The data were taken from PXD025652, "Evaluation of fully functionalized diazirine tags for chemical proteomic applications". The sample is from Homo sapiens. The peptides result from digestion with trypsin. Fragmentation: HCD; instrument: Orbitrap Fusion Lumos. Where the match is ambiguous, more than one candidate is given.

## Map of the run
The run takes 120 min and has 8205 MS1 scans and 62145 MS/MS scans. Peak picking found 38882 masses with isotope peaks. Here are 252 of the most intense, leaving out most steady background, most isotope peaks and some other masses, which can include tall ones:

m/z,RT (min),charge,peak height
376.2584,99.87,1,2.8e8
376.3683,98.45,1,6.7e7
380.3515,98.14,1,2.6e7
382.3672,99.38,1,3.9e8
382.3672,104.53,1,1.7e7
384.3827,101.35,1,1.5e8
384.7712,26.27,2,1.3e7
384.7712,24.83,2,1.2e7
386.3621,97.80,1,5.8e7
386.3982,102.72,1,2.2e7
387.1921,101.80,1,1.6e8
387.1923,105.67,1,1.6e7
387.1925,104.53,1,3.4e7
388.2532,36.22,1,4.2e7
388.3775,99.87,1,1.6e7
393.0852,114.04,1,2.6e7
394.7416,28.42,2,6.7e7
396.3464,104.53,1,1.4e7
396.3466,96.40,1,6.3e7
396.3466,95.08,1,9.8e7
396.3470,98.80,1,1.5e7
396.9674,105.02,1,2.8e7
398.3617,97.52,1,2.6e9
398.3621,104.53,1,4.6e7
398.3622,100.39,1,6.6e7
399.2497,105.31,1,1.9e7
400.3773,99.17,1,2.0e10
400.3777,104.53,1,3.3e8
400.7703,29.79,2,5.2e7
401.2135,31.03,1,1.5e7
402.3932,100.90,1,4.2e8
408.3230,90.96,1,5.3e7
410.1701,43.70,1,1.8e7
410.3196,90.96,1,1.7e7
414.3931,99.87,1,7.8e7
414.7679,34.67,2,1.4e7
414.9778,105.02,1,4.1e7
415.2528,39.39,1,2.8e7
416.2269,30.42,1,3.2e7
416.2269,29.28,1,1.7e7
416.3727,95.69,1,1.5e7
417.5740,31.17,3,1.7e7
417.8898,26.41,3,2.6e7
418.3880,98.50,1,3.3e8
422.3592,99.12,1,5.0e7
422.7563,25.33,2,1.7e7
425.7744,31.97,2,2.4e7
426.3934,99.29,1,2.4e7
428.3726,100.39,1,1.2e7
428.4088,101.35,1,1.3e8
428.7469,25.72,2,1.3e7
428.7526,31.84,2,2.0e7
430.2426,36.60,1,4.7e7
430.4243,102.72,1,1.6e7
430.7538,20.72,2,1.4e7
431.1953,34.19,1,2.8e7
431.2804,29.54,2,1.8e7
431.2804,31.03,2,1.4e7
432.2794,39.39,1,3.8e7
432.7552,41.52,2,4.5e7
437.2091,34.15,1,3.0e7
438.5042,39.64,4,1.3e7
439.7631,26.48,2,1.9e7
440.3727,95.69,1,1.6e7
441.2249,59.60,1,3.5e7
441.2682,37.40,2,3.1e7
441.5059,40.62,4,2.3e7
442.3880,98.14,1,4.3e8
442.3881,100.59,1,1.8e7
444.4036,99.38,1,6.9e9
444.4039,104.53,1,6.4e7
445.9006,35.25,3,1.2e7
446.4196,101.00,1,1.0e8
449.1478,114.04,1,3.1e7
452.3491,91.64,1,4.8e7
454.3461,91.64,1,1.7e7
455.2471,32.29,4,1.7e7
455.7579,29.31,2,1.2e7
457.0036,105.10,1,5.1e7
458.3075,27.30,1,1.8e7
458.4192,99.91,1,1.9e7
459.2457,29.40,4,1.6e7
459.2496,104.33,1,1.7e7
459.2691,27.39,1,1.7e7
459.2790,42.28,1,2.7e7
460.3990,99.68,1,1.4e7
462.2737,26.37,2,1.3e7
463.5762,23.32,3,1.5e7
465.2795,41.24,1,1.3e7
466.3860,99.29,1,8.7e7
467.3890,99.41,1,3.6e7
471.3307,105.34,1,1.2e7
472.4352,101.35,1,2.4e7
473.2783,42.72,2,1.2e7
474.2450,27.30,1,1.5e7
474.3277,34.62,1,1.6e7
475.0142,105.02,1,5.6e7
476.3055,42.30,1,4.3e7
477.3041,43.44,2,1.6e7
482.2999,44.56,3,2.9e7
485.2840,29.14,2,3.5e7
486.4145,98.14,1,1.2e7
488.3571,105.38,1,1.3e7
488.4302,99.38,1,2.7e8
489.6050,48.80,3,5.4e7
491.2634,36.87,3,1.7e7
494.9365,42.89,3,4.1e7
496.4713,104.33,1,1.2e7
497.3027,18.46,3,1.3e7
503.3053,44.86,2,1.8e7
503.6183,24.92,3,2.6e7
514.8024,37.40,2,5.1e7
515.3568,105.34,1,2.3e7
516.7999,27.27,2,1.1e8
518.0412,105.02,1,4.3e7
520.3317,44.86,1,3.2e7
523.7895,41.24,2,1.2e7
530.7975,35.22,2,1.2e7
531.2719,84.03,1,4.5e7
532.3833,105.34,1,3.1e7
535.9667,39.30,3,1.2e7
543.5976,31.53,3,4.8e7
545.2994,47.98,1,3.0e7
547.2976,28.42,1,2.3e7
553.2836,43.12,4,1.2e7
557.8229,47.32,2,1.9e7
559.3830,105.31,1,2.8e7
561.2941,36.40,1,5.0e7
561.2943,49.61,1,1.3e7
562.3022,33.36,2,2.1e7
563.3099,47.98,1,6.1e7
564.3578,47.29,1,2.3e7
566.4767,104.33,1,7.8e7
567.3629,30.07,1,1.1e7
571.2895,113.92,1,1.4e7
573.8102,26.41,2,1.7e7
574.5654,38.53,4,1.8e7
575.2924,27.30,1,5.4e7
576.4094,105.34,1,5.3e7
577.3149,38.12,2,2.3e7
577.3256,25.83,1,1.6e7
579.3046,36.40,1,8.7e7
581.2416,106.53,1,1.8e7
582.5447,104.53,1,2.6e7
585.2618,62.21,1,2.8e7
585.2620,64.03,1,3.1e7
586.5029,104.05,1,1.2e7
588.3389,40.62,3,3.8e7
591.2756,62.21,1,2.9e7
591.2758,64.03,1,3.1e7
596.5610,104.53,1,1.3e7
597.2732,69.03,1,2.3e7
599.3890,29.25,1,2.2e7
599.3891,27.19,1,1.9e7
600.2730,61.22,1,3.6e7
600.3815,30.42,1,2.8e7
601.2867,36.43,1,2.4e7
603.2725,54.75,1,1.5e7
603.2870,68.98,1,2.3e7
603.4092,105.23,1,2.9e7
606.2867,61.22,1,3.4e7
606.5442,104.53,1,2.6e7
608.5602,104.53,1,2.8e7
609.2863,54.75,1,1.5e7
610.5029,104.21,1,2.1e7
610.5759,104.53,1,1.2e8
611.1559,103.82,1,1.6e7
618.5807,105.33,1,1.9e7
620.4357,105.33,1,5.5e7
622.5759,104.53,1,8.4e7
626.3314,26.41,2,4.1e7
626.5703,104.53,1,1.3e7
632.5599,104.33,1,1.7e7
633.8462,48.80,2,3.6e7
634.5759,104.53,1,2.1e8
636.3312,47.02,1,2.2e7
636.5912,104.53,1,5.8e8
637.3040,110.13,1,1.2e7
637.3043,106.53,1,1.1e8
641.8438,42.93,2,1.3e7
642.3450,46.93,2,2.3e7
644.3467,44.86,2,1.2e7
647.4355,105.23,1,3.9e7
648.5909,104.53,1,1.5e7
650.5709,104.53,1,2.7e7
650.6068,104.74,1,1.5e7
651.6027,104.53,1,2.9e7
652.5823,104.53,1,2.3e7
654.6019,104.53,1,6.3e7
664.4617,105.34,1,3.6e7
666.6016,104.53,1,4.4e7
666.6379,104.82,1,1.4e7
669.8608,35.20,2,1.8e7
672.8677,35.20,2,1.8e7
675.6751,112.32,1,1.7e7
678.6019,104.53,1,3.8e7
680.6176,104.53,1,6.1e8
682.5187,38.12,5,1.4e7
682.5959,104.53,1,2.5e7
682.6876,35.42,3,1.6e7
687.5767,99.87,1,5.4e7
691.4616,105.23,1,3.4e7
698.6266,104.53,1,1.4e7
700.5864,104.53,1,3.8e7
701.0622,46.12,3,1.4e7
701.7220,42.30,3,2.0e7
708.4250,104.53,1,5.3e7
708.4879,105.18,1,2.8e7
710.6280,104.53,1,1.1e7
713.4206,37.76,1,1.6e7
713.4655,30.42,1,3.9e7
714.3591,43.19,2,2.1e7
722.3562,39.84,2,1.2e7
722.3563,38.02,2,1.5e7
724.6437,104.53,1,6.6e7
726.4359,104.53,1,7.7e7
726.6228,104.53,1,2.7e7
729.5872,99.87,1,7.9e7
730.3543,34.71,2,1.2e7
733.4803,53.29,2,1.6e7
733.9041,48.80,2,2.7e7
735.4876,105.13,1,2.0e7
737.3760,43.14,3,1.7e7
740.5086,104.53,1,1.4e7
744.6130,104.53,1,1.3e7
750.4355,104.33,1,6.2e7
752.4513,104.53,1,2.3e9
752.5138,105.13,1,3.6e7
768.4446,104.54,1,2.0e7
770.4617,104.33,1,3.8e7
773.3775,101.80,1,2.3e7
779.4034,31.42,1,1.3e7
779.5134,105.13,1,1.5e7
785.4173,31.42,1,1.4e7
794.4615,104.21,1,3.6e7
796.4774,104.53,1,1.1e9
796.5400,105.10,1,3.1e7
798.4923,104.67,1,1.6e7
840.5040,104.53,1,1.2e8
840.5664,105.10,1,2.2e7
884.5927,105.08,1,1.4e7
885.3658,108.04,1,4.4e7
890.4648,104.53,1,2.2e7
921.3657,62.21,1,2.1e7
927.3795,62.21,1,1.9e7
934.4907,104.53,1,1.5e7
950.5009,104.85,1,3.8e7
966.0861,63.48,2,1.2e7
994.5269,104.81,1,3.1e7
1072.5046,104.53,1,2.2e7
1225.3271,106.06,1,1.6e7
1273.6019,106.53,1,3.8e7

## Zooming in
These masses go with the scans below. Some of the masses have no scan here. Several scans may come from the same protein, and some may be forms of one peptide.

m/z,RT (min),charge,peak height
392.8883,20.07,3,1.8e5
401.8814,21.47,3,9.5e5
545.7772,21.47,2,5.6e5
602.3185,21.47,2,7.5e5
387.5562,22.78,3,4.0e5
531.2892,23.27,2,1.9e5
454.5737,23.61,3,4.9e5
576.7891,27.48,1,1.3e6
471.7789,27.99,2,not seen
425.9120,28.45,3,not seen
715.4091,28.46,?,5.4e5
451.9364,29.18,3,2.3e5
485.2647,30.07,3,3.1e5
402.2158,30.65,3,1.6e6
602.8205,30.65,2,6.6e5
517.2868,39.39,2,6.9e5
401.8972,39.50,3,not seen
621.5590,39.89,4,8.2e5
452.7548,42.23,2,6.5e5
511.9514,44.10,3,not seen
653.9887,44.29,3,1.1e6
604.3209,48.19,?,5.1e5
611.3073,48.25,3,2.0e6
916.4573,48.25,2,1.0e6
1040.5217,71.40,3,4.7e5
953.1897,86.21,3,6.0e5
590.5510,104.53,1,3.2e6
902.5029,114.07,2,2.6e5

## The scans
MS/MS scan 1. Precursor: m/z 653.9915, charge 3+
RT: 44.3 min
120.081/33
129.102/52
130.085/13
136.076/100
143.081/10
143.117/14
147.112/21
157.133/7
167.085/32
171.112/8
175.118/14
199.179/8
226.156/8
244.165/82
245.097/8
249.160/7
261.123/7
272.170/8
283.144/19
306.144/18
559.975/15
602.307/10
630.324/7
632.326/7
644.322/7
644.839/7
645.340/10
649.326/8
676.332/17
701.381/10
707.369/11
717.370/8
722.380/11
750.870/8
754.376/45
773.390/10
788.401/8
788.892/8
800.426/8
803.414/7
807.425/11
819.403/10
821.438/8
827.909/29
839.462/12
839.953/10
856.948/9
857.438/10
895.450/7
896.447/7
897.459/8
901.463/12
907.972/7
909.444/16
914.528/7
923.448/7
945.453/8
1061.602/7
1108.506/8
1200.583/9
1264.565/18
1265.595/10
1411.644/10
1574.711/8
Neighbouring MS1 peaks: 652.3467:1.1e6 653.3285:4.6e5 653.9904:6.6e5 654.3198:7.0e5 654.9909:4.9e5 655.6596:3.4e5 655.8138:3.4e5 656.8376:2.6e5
Peptide: AAYFGVYDTAKGM(ox)LPDPK [0.90]
Protein: ADP/ATP translocase 3 (SLC25A6, P12236) (or a close relative)
Assigned peaks: 120.081 [Imm-F] | 129.102 [y1-H2O] | 130.085 [y1-NH3] | 136.076 [Imm-Y] | 143.081 [b2] | 147.112 [y1] | 226.156 [y2-H2O] | 244.165 [y2] | 306.144 [b3] | 676.332 [y12++] | 722.380 [y14-CH4SO++] | 754.376 [y14++] | 773.390 [y7] | 819.403 [y15-NH3++] | 827.909 [y15++] | 909.444 [y16++]

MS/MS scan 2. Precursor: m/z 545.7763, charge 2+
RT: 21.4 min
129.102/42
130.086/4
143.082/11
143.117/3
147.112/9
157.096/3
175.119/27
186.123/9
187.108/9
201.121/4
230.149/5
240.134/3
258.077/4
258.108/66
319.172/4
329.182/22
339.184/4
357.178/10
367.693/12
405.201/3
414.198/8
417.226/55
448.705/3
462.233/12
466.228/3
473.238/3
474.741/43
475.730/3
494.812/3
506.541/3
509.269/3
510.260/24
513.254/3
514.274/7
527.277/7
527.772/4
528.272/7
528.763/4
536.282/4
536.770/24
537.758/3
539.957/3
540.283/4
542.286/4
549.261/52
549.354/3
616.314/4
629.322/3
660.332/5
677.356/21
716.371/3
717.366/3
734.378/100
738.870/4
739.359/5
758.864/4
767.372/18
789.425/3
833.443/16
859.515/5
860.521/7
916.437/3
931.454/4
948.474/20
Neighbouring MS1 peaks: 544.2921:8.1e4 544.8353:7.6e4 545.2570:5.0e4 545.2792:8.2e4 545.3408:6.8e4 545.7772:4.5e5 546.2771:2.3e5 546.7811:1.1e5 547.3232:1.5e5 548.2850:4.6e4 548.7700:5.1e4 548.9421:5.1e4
Peptide: AADVGKSGTER [0.99]
Protein: ADP/ATP translocase 3 (SLC25A6, P12236)
Assigned peaks: 129.102 [internal VG-CO] | 143.082 [b2] | 157.096 [internal VG] | 175.119 [y1] | 186.123 [internal GK] | 258.108 [b3] | 329.182 [a4] | 339.184 [y6++] | 357.178 [b4] | 367.693 [y7++] | 414.198 [b5] | 417.226 [y8++] | 462.233 [y4] | 466.228 [y9-NH3++] | 474.741 [y9++] | 510.260 [y10++] | 536.770 [precursor-H2O++] | 549.261 [y5] | 629.322 [b7] | 660.332 [y6-NH3] | 677.356 [y6] | 716.371 [y7-H2O] | 734.378 [y7] | 833.443 [y8] | 916.437 [b10] | 931.454 [y9-NH3] | 948.474 [y9]

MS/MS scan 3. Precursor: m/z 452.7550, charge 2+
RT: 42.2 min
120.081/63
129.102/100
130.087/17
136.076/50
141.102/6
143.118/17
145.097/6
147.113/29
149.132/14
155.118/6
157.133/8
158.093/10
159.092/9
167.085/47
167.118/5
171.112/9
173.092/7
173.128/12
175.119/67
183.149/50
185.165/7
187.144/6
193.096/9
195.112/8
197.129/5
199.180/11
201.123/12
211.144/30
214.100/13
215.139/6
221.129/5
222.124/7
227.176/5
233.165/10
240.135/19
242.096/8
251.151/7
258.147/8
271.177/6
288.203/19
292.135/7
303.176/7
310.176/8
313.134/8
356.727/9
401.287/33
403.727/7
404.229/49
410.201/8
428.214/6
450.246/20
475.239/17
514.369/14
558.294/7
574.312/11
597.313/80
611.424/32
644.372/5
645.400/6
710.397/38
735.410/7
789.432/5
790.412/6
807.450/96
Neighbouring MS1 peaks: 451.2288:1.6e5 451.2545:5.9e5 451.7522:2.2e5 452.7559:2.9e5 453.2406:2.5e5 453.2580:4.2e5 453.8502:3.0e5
Peptide: PPIFFGAR [0.99]
Protein: Translocator protein (TSPO, P30536)
Assigned peaks: 120.081 [Imm-F] | 158.093 [y1-NH3] | 167.118 [a2] | 175.119 [y1] | 195.112 [b2] | 303.176 [y3] | 404.229 [y7++] | 450.246 [y4] | 597.313 [y5] | 710.397 [y6] | 807.450 [y7]

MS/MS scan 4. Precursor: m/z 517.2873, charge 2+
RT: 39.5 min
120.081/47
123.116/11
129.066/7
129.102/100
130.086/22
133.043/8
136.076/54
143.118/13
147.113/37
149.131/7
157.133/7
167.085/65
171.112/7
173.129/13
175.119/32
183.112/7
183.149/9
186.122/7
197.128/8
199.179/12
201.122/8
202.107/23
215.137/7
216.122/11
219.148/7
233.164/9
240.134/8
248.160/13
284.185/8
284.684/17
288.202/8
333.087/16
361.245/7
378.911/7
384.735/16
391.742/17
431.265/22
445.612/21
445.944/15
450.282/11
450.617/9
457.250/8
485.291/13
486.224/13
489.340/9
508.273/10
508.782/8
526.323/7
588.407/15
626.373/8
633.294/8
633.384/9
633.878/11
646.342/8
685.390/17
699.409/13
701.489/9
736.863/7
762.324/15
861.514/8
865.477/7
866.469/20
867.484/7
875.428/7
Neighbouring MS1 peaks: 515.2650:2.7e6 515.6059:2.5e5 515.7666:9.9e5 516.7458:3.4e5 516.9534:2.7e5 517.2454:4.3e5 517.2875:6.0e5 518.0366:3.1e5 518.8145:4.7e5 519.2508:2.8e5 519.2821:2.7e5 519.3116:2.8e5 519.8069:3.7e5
Peptide: GDC(cam)LVKITK [0.99]
Protein: ADP/ATP translocase 3 (SLC25A6, P12236)
Assigned peaks: 129.102 [y1-H2O] | 130.086 [y1-NH3] | 133.043 [Imm-C(cam)] | 147.113 [y1] | 248.160 [y2] | 333.087 [b3] | 361.245 [y3] | 431.265 [y7++] | 489.340 [y4] | 588.407 [y5] | 701.489 [y6] | 861.514 [y7]

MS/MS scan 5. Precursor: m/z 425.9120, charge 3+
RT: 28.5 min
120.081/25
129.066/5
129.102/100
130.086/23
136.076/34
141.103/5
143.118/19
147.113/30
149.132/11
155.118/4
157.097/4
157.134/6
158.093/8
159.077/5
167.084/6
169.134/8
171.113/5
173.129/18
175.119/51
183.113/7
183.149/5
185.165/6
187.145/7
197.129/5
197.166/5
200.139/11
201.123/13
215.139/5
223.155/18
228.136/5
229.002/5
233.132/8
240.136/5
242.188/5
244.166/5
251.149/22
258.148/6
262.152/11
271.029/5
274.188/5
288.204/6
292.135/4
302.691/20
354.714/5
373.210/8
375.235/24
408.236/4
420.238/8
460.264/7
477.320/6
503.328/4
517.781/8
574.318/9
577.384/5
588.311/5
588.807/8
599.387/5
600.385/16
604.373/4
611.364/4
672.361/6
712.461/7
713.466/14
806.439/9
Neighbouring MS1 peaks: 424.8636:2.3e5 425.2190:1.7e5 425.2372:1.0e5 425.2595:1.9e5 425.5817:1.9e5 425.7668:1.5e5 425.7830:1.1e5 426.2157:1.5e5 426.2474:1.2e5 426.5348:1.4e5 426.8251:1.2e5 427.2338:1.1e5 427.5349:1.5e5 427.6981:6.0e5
Peptide: KLDLSDTKSIR [0.99]
Protein: Retinol dehydrogenase 11 (RDH11, Q8TC12) (or a close relative)
Assigned peaks: 158.093 [y1-NH3] | 175.119 [y1] | 242.188 [b2] | 288.204 [y2] | 302.691 [y5++] | 375.235 [y3] | 420.238 [precursor-NH3+++] | 460.264 [y8++] | 503.328 [y4] | 517.781 [y9++] | 574.318 [y10++] | 604.373 [y5] | 672.361 [b6] | 806.439 [y7]

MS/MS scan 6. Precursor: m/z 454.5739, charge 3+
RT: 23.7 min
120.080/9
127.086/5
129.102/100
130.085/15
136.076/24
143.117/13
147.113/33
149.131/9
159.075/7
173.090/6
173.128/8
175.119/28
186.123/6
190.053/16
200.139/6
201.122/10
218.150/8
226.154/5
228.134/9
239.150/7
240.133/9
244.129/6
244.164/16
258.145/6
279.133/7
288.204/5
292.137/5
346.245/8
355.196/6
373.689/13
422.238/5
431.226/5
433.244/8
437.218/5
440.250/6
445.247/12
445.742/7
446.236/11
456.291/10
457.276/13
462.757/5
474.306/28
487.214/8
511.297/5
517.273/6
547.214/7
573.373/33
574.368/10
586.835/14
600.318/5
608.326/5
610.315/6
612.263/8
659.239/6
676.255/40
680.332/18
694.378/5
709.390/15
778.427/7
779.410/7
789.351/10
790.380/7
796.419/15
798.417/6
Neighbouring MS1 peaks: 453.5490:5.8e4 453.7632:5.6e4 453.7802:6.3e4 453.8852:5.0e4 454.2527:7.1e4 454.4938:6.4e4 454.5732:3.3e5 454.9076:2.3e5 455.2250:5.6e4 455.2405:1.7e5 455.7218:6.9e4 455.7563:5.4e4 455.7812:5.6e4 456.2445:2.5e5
Peptide: (ac)-M(ox)DKNELVQKAK [0.99]
Protein: 14-3-3 protein zeta/delta (YWHAZ, P63104)
Assigned peaks: 129.102 [y1-H2O] | 130.085 [y1-NH3] | 147.113 [y1] | 190.053 [b1] | 200.139 [y2-H2O] | 201.122 [y2-NH3] | 218.150 [y2] | 346.245 [y3] | 433.244 [precursor-CH4SO+++] | 456.291 [y4-H2O] | 457.276 [y4-NH3] | 474.306 [y4] | 487.214 [internal DKNE] | 547.214 [b4] | 573.373 [y5] | 586.835 [y10++] | 612.263 [b5-CH4SO] | 659.239 [b5-NH3] | 676.255 [b5] | 789.351 [b6]

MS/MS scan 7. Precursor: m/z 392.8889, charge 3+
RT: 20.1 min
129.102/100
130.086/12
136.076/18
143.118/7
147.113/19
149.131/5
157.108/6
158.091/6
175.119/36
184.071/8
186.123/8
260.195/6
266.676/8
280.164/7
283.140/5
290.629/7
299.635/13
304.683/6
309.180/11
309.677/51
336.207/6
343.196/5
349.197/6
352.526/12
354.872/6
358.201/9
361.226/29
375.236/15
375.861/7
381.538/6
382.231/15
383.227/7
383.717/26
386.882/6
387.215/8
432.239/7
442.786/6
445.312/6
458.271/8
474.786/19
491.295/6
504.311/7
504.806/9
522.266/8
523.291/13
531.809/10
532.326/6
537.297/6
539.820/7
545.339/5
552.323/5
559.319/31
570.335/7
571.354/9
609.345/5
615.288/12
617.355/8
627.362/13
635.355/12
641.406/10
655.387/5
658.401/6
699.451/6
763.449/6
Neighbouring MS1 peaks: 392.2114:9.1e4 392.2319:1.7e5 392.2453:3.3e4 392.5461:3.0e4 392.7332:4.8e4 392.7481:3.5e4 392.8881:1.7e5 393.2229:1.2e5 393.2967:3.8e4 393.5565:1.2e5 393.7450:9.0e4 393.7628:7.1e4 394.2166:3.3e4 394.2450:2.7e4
Peptide: NNGKKLM(ox)TVR [0.99]
Protein: Small ribosomal subunit protein uS7 (RPS5, P46782)
Assigned peaks: 157.108 [y1-H2O] | 158.091 [y1-NH3] | 175.119 [y1] | 354.872 [y9+++] | 375.236 [y3] | 382.231 [y6++] | 386.882 [precursor-H2O+++] | 387.215 [precursor-NH3+++] | 442.786 [y8-CH4SO++] | 458.271 [y4-CH4SO] | 474.786 [y8++] | 522.266 [y4] | 523.291 [y9-NH3++] | 531.809 [y9++] | 571.354 [y5-CH4SO] | 635.355 [y5] | 655.387 [b6] | 699.451 [y6-CH4SO] | 763.449 [y6]

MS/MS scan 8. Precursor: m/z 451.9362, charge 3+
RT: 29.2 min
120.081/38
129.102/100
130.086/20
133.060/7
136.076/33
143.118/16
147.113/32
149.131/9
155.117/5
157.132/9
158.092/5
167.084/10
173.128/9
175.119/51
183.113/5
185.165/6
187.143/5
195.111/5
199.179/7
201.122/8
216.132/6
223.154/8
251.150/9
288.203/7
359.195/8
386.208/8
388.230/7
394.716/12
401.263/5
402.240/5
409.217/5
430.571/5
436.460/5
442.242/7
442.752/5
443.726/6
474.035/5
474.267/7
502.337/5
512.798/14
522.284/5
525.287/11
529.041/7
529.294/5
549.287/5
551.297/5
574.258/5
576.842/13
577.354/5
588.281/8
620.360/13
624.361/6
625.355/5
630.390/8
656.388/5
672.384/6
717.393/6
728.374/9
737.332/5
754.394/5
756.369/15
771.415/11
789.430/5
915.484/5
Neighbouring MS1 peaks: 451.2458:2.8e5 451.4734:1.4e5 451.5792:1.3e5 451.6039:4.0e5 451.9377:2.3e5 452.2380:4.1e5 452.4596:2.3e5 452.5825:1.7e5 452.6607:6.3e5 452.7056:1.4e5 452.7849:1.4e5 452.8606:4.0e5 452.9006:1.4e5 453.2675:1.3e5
Peptide: LSKSGHIQTLLR with an M+1 precursor [0.99]
Protein: Transmembrane emp24 domain-containing protein 5 (TMED5, Q9Y3A6)
Assigned peaks: 158.092 [y1-NH3] | 173.128 [a2] | 175.119 [y1] | 183.113 [b2-H2O] | 201.122 [b2] | 288.203 [y2] | 502.337 [y4] | 512.798 [y9++] | 576.842 [y10++] | 620.360 [y11++] | 630.390 [y5]

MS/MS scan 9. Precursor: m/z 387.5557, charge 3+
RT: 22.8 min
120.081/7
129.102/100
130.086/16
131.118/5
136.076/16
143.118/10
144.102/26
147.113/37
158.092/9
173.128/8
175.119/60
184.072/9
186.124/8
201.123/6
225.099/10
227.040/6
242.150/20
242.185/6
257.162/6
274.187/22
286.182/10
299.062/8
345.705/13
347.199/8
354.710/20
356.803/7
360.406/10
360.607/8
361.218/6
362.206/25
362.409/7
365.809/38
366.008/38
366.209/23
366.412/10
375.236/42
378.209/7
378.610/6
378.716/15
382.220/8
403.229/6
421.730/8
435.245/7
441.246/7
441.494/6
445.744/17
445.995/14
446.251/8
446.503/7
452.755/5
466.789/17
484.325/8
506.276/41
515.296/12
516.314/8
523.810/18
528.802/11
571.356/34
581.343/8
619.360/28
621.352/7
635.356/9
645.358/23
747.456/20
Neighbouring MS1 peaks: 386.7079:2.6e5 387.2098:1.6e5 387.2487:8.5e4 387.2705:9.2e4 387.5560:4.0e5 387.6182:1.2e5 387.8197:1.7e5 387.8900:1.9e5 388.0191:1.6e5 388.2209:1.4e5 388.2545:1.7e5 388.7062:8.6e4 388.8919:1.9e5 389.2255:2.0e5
Against scan 7, the neutral mass is about 16.00 Da lighter. The peaks in common include that scan's y1 and y3. Shifted by that mass, divided by the ion's charge: scan 7's y4 to 506.276, y5 to 619.360, y6 to 747.456, y8++ to 466.789, y9++ to 523.810.
Peptide: NNGKKLMTVR [0.99]
Protein: Small ribosomal subunit protein uS7 (RPS5, P46782)
Assigned peaks: 158.092 [y1-NH3] | 175.119 [y1] | 257.162 [y2-NH3] | 274.187 [y2] | 375.236 [y3] | 466.789 [y8++] | 506.276 [y4] | 515.296 [y9-NH3++] | 523.810 [y9++] | 619.360 [y5] | 747.456 [y6]

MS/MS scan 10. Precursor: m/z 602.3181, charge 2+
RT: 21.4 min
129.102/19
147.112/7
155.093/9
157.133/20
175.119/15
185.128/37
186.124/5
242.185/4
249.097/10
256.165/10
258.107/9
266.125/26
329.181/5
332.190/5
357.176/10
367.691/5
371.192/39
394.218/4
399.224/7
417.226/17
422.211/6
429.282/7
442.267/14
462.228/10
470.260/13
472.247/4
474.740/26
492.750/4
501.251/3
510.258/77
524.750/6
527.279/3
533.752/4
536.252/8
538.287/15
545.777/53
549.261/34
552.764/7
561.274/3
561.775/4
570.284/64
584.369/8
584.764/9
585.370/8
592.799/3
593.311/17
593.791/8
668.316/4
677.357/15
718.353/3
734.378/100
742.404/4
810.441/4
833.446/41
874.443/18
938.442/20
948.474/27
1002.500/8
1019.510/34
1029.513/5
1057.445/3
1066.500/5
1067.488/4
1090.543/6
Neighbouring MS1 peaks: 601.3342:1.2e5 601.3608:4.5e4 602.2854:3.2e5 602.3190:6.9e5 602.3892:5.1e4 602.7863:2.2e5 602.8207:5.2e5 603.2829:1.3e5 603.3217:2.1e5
Compared with scan 2, this peptide measures about 113.08 Da heavier. The two peak together, so the shorter may have broken off the longer in the ion source. Shared peaks include that scan's y6, y7, y7++, y8, y8++, y9, y9++ and y10++. Shifted by that mass: scan 2's b2 to 256.165 (b3 here), b3 to 371.192 (b4 here), b4 to 470.260 (b5 here), b5 to 527.279 (b6 here), b7 to 742.404 (b8 here).
Peptide: LAADVGKSGTER [0.99]
Protein: ADP/ATP translocase 3 (SLC25A6, P12236)
Assigned peaks: 157.133 [a2] | 175.119 [y1] | 185.128 [b2] | 186.124 [internal GK] | 256.165 [b3] | 258.107 [internal AAD] | 357.176 [internal AADV] | 367.691 [y7++] | 371.192 [b4] | 417.226 [y8++] | 442.267 [a5] | 462.228 [y4] | 470.260 [b5] | 474.740 [y9++] | 501.251 [y10-H2O++] | 510.258 [y10++] | 527.279 [b6] | 545.777 [y11++] | 549.261 [y5] | 593.311 [precursor-H2O++] | 677.357 [y6] | 734.378 [y7] | 742.404 [b8] | 833.446 [y8] | 948.474 [y9] | 1019.510 [y10] | 1029.513 [b11] | 1090.543 [y11]

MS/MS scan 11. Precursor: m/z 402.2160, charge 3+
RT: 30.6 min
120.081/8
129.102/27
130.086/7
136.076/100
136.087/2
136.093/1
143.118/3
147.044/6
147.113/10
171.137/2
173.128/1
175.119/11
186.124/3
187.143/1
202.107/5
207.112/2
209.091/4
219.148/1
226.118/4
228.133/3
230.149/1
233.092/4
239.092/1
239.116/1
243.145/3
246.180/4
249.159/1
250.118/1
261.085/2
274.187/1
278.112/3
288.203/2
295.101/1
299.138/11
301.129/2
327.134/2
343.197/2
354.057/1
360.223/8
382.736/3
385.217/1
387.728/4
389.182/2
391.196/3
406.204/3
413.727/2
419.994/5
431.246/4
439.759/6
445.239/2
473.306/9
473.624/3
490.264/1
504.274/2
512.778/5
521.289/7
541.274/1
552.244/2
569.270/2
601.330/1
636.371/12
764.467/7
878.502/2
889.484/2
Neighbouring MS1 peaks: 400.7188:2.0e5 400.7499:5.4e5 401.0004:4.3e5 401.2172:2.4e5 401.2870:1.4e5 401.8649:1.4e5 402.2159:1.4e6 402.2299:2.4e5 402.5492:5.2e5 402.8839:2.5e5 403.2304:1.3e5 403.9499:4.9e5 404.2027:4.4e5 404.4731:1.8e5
Peptide: YYNKYINVK [0.99]
Protein: Isoform 2 of ATP synthase F(0) complex subunit f, mitochondrial (ATP5MF, P56134-2) (or a close relative)
Assigned peaks: 129.102 [y1-H2O] | 130.086 [y1-NH3] | 136.076 [Imm-Y] | 147.113 [y1] | 228.133 [internal IN] | 243.145 [internal NK] | 246.180 [y2] | 250.118 [internal YN-CO] | 278.112 [internal YN] | 299.138 [a2] | 327.134 [b2] | 343.197 [y3-NH3] | 360.223 [y3] | 382.736 [y6++] | 391.196 [internal YIN] | 431.246 [y7-NH3++] | 439.759 [y7++] | 473.306 [y4] | 490.264 [internal YINV] | 512.778 [y8-NH3++] | 521.289 [y8++] | 541.274 [a4] | 552.244 [b4-NH3] | 569.270 [b4] | 636.371 [y5] | 764.467 [y6] | 878.502 [y7]

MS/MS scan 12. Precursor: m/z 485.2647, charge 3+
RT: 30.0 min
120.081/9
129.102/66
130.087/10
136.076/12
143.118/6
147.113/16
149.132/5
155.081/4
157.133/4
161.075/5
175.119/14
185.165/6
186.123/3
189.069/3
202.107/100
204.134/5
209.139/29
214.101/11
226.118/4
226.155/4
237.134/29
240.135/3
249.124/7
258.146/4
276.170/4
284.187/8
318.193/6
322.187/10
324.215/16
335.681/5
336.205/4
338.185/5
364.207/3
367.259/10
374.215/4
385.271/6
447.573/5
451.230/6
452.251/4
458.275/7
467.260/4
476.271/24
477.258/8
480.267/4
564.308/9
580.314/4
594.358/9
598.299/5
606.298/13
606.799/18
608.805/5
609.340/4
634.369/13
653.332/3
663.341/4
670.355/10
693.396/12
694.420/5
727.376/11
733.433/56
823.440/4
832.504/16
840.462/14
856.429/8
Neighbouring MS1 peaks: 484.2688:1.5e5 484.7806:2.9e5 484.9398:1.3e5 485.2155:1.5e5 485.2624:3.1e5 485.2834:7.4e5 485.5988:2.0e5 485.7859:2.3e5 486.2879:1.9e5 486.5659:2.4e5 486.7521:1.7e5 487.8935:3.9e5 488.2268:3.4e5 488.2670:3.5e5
Peptide: LKNNKEYLEFR [0.98]
Protein: Protein NipSnap homolog 1 (NIPSNAP1, Q9BPW8)
Assigned peaks: 120.081 [Imm-F] | 136.076 [Imm-Y] | 175.119 [y1] | 226.118 [y3++] | 322.187 [y2] | 364.207 [b6++] | 447.573 [y10+++] | 451.230 [y3] | 564.308 [y4] | 598.299 [y9-NH3++] | 606.799 [y9++] | 727.376 [y5] | 856.429 [y6]
Looks chimeric with: HVVFIAQR (2+, m/z 485.28): 237.134 [b2] | 336.205 [b3] | 374.215 [y3] | 634.369 [y5] | 733.433 [y6] | 832.504 [y7]

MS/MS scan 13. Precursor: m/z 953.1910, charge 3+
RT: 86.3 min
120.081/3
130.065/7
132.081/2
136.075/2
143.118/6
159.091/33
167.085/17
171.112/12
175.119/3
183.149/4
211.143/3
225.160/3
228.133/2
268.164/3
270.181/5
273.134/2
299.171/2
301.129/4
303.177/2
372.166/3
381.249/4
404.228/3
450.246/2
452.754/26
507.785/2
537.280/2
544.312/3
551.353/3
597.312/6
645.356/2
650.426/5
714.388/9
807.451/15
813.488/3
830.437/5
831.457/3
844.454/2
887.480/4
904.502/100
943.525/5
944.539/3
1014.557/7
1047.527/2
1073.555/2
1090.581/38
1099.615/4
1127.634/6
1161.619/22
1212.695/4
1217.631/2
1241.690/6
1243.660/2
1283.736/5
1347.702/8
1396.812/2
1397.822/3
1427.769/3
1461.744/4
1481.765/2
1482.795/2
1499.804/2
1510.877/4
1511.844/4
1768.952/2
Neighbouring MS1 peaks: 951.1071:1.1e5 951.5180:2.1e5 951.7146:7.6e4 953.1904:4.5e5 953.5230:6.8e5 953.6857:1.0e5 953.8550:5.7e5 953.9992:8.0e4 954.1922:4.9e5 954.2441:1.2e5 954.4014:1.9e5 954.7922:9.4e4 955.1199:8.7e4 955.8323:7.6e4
Against scan 3, this peptide measures about 1953.06 Da heavier. Recurring here: scan 3's y1, y3, y4, y5, y7 and y7++.
Peptide: AVVPLGLYTGQLALNWAWPPIFFGAR [0.99]
Protein: Translocator protein (TSPO, P30536)
Assigned peaks: 120.081 [Imm-F] | 136.075 [Imm-Y] | 143.118 [a2] | 159.091 [Imm-W] | 171.112 [b2] | 175.119 [y1] | 183.149 [internal PL-CO] | 211.143 [internal PL] | 228.133 [internal LN] | 268.164 [internal PLG] | 270.181 [b3] | 273.134 [internal NW-CO] | 299.171 [internal GQL] | 301.129 [internal NW] | 303.177 [y3] | 372.166 [internal NWA] | 381.249 [internal PLGL] | 404.228 [y7++] | 450.246 [y4] | 452.754 [y8++] | 537.280 [y9-NH3++] | 544.312 [internal PLGLY] | 597.312 [y5] | 645.356 [internal PLGLYT] | 650.426 [b7] | 807.451 [y7] | 813.488 [b8] | 887.480 [y8-NH3] | 904.502 [y8] | 1073.555 [y9-NH3] | 1090.581 [y9] | 1099.615 [b11] | 1161.619 [y10] | 1212.695 [b12] | 1283.736 [b13] | 1347.702 [y11] | 1396.812 [b14] | 1397.822 [b14 iso1] | 1461.744 [y12]

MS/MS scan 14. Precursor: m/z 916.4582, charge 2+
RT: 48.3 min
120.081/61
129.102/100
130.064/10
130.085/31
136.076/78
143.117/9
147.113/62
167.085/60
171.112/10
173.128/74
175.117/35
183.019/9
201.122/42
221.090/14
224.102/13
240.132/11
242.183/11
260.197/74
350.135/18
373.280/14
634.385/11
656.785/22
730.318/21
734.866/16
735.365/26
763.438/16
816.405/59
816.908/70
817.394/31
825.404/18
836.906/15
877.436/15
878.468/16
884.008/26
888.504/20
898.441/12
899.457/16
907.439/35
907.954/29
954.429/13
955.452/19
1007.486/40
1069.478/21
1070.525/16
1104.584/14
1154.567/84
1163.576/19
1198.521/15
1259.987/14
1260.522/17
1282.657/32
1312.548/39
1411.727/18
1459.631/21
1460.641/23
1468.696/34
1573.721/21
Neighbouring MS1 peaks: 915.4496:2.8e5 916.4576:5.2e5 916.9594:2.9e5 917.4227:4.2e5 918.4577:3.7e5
Peptide: SIYGEKFEDENFILK [0.99]
Protein: Peptidyl-prolyl cis-trans isomerase A (PPIA, P62937)
Assigned peaks: 120.081 [Imm-F] | 129.102 [y1-H2O] | 130.085 [y1-NH3] | 136.076 [Imm-Y] | 147.113 [y1] | 173.128 [a2] | 201.122 [b2] | 221.090 [internal YG] | 242.183 [y2-H2O] | 260.197 [y2] | 350.135 [internal YGE] | 373.280 [y3] | 634.385 [y5] | 656.785 [b11++] | 730.318 [b12++] | 734.866 [y12++] | 735.365 [y12++ iso1] | 763.438 [y6] | 816.405 [y13++] | 816.908 [y13++ iso1] | 825.404 [b7] | 878.468 [y7] | 907.439 [precursor-H2O++] | 907.954 [precursor-NH3++] | 1007.486 [y8] | 1069.478 [b9] | 1154.567 [y9] | 1198.521 [b10] | 1282.657 [y10] | 1312.548 [b11] | 1411.727 [y11] | 1459.631 [b12] | 1460.641 [b12 iso1] | 1468.696 [y12]

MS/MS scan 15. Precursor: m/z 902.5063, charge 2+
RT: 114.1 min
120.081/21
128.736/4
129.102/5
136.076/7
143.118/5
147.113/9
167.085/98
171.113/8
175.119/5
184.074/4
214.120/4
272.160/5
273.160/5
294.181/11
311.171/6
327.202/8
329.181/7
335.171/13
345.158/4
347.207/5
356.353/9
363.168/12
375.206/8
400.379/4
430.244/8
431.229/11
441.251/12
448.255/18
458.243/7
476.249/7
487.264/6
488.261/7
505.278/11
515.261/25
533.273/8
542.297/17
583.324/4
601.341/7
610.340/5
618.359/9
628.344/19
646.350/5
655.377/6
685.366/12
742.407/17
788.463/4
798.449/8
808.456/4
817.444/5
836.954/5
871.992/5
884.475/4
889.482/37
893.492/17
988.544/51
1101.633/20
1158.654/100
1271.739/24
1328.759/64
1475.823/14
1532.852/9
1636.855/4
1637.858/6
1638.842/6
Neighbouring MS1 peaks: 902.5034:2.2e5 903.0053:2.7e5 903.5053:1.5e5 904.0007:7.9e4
Peptide: IGTGFGLGIVFSLTFFK [0.99]
Protein: MICOS complex subunit MIC10 (MICOS10, Q5TGZ0)
Assigned peaks: 120.081 [Imm-F] | 129.102 [y1-H2O] | 143.118 [a2] | 147.113 [y1] | 171.113 [b2] | 272.160 [b3] | 294.181 [y2] | 311.171 [b4-H2O] | 329.181 [b4] | 363.168 [internal GTGF] | 441.251 [y3] | 448.255 [a5] | 458.243 [b5-H2O] | 476.249 [b5] | 505.278 [a6] | 515.261 [b6-H2O] | 533.273 [b6] | 542.297 [y4] | 618.359 [a7] | 628.344 [b7-H2O] | 646.350 [b7] | 655.377 [y5] | 685.366 [b8-H2O] | 742.407 [y6] | 798.449 [b9-H2O] | 808.456 [y15-H2O++] | 817.444 [y15++] | 836.954 [y16-H2O++] | 889.482 [y7] | 893.492 [precursor-H2O++] | 988.544 [y8] | 1101.633 [y9] | 1158.654 [y10] | 1271.739 [y11] | 1328.759 [y12] | 1475.823 [y13] | 1532.852 [y14]

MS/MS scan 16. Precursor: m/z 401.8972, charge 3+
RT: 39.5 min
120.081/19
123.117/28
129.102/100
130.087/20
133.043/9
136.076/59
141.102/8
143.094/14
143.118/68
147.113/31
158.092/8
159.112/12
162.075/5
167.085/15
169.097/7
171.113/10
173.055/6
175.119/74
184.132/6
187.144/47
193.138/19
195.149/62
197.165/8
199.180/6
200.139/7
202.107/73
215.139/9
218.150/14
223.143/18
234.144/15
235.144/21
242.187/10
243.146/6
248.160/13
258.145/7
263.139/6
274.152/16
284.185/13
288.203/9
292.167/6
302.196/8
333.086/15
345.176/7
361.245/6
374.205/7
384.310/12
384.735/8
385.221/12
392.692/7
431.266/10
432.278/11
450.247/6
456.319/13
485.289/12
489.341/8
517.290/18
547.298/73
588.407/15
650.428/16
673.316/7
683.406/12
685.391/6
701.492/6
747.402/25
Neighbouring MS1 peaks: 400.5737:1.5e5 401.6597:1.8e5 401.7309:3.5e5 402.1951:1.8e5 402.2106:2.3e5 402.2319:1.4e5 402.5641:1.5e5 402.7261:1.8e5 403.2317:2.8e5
Against scan 4, this peptide measures about 170.11 Da heavier. Recurring here: that scan's y1, y2, y3, y4, y5, y6 and y7++.
Peptide: GLGDC(cam)LVKITK [0.99]
Protein: ADP/ATP translocase 3 (SLC25A6, P12236)
Assigned peaks: 129.102 [y1-H2O] | 130.087 [y1-NH3] | 133.043 [Imm-C(cam)] | 143.118 [a2] | 147.113 [y1] | 171.113 [b2] | 200.139 [a3] | 248.160 [y2] | 361.245 [y3] | 431.266 [y7++] | 489.341 [y4] | 517.290 [y9++] | 588.407 [y5] | 701.492 [y6]

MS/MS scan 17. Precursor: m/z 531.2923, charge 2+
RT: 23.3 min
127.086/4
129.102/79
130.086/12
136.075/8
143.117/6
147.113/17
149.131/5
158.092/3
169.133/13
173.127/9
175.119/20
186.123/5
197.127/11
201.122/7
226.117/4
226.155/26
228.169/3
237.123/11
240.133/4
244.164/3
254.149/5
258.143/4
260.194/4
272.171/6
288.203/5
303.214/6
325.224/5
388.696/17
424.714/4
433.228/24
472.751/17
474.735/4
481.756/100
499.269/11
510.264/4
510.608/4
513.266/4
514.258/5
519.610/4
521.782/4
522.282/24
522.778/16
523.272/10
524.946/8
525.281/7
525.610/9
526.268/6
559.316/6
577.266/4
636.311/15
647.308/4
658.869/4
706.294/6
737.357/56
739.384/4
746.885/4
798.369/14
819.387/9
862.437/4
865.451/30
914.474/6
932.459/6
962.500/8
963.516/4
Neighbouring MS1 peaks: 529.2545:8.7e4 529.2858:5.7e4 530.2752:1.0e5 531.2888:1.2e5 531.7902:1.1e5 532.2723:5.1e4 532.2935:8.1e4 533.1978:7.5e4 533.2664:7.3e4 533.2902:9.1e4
Peptide: VPKTAENFR [0.95]
Protein: Peptidyl-prolyl cis-trans isomerase A (PPIA, P62937) (or a close relative)
Assigned peaks: 158.092 [y1-NH3] | 169.133 [a2] | 175.119 [y1] | 197.127 [b2] | 226.155 [internal PK] | 325.224 [b3] | 424.714 [y7-NH3++] | 433.228 [y7++] | 472.751 [y8-H2O++] | 481.756 [y8++] | 522.282 [precursor-H2O++] | 522.778 [precursor-NH3++] | 636.311 [y5] | 737.357 [y6] | 865.451 [y7] | 962.500 [y8]

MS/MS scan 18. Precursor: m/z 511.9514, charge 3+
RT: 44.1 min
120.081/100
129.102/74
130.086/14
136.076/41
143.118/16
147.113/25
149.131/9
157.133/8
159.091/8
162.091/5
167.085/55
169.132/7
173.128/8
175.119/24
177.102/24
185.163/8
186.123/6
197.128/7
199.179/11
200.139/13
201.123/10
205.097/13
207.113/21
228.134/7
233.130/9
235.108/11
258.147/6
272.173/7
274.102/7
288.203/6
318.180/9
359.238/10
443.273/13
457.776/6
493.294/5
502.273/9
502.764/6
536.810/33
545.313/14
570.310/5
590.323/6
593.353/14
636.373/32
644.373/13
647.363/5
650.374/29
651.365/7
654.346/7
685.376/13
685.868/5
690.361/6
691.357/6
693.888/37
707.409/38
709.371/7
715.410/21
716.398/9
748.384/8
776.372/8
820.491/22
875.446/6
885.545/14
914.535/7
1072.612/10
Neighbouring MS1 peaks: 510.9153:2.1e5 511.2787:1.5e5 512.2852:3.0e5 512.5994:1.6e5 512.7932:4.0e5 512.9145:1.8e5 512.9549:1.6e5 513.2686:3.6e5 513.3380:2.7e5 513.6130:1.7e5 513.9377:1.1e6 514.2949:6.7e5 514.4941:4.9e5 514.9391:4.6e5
Peptide: FSNISAAKAVADAIR [0.99]
Protein: T-complex protein 1 subunit delta (CCT4, P50991)
Assigned peaks: 120.081 [Imm-F] | 175.119 [y1] | 207.113 [a2] | 235.108 [b2] | 288.203 [y2] | 359.238 [y3] | 457.776 [y9++] | 493.294 [y10++] | 536.810 [y11++] | 593.353 [y12++] | 644.373 [y6] | 650.374 [y13++] | 685.376 [y14-NH3++] | 693.888 [y14++] | 715.410 [y7] | 914.535 [y9] | 1072.612 [y11]

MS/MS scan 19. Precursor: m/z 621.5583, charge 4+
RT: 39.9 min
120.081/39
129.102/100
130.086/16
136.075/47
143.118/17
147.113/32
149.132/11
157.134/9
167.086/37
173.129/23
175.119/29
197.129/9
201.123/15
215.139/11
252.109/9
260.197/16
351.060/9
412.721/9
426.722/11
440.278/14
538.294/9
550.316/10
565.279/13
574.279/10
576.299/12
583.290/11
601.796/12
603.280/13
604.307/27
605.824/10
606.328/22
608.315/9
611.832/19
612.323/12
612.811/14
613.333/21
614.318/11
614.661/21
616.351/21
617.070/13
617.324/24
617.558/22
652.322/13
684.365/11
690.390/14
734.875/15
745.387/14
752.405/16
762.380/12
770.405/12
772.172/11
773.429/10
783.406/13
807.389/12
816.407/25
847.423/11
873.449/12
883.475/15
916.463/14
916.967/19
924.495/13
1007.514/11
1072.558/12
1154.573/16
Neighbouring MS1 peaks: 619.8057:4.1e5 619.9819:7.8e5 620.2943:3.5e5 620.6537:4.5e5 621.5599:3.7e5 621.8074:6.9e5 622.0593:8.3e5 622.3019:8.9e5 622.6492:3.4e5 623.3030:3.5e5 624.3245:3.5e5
Compared with scan 14, this peptide measures about 651.30 Da heavier. Shared peaks include that scan's y1, y2, y9, y12++ and y13++.
Peptide: HNGTGGKSIYGEKFEDENFILK [0.90]
Protein: Peptidyl-prolyl cis-trans isomerase A (PPIA, P62937)
Assigned peaks: 120.081 [Imm-F] | 129.102 [y1-H2O] | 130.086 [y1-NH3] | 136.075 [Imm-Y] | 147.113 [y1] | 252.109 [b2] | 260.197 [y2] | 426.722 [b9++] | 574.279 [b16+++] | 617.070 [precursor-H2O++++] | 617.324 [precursor-H2O++++ iso1] | 652.322 [b7] | 734.875 [y12++] | 807.389 [y13-H2O++] | 816.407 [y13++] | 916.463 [y15++] | 916.967 [y15++ iso1] | 1007.514 [y8] | 1154.573 [y9]

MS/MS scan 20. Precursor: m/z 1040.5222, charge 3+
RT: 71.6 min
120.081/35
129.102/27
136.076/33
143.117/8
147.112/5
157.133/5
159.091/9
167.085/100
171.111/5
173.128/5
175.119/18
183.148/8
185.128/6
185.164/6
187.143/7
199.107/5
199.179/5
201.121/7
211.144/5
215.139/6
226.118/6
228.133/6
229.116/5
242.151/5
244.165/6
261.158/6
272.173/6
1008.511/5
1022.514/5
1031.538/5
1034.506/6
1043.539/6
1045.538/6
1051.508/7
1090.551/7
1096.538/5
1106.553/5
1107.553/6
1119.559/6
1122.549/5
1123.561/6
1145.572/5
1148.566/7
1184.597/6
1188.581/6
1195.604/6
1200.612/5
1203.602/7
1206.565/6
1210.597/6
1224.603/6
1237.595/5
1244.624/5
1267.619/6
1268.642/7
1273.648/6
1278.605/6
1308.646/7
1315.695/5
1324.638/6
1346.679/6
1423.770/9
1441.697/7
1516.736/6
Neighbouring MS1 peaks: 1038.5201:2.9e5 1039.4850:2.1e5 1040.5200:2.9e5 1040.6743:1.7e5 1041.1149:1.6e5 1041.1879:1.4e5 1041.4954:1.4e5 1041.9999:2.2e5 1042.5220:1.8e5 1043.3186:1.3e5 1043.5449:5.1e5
Peptide: unidentified

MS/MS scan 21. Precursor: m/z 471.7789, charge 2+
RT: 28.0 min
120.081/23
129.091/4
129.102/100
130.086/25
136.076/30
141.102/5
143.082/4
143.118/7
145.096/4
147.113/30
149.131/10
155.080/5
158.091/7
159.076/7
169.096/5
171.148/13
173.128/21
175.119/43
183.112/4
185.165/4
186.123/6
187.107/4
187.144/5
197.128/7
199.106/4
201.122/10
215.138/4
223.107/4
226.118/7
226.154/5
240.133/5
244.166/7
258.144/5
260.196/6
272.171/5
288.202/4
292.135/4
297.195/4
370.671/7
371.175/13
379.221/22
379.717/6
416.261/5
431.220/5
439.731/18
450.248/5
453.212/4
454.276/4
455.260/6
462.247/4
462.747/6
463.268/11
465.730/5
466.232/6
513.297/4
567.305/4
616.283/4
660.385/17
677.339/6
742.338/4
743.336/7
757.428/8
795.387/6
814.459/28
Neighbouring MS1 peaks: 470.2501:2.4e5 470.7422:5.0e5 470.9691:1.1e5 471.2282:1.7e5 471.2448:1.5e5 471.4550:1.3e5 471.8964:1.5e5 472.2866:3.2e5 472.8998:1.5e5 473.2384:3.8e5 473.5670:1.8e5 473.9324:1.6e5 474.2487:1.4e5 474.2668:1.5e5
Peptide: KGPPIQFR [0.75]
Protein: RNA-binding protein 41 (RBM41, Q96IZ5), if the peptide is right
Assigned peaks: 120.081 [Imm-F] | 158.091 [y1-NH3] | 169.096 [b2-NH3] | 175.119 [y1] | 186.123 [b2] | 379.221 [y6++] | 450.248 [y3] | 463.268 [precursor-NH3++] | 660.385 [y5] | 757.428 [y6] | 814.459 [y7]

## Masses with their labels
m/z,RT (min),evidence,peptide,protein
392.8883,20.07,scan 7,NNGKKLM(ox)TVR,RPS5
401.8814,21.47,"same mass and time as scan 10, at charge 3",LAADVGKSGTER,SLC25A6
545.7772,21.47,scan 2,AADVGKSGTER,SLC25A6
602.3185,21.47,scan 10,LAADVGKSGTER,SLC25A6
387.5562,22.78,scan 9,NNGKKLMTVR,RPS5
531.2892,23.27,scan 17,VPKTAENFR,PPIA (or a close relative)
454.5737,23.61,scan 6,(ac)-M(ox)DKNELVQKAK,YWHAZ
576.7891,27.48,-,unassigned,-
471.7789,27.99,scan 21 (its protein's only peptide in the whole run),KGPPIQFR (uncertain),"RBM41, if the peptide is right (rests on one peptide)"
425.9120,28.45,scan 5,KLDLSDTKSIR,RDH11 (or a close relative)
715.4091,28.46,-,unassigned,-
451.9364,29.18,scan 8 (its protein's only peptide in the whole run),LSKSGHIQTLLR with an M+1 precursor,TMED5 (rests on one peptide)
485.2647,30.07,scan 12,LKNNKEYLEFR,NIPSNAP1
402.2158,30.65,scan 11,YYNKYINVK,ATP5MF (or a close relative)
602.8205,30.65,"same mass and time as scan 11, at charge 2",YYNKYINVK,ATP5MF (or a close relative)
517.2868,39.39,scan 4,GDC(cam)LVKITK,SLC25A6
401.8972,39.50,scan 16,GLGDC(cam)LVKITK,SLC25A6
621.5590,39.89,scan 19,HNGTGGKSIYGEKFEDENFILK,PPIA
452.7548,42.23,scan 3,PPIFFGAR,TSPO
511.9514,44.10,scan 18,FSNISAAKAVADAIR,CCT4
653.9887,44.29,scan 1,AAYFGVYDTAKGM(ox)LPDPK,SLC25A6 (or a close relative)
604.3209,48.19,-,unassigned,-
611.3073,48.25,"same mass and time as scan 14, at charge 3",SIYGEKFEDENFILK,PPIA
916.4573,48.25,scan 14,SIYGEKFEDENFILK,PPIA
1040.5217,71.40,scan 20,unassigned,-
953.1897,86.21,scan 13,AVVPLGLYTGQLALNWAWPPIFFGAR,TSPO
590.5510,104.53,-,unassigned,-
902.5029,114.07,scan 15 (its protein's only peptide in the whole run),IGTGFGLGIVFSLTFFK,MICOS10 (rests on one peptide)

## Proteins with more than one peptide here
- Scans 1, 2, 4, 10 and 16: 5 peptides of ADP/ATP translocase 3 (SLC25A6, P12236). These scans cover residues 141-152, 156-166 and 189-206 of its 298 residues. 1 of the peptides could also come from a close relative.
- Scans 3 and 13: 2 peptides of Translocator protein (TSPO, P30536). These scans cover residues 78-103 of its 169 residues.
- Scans 14, 17 and 19: 3 peptides of Peptidyl-prolyl cis-trans isomerase A (PPIA, P62937). These scans cover residues 29-37 and 70-91 of its 165 residues. 1 of the peptides could also come from a close relative.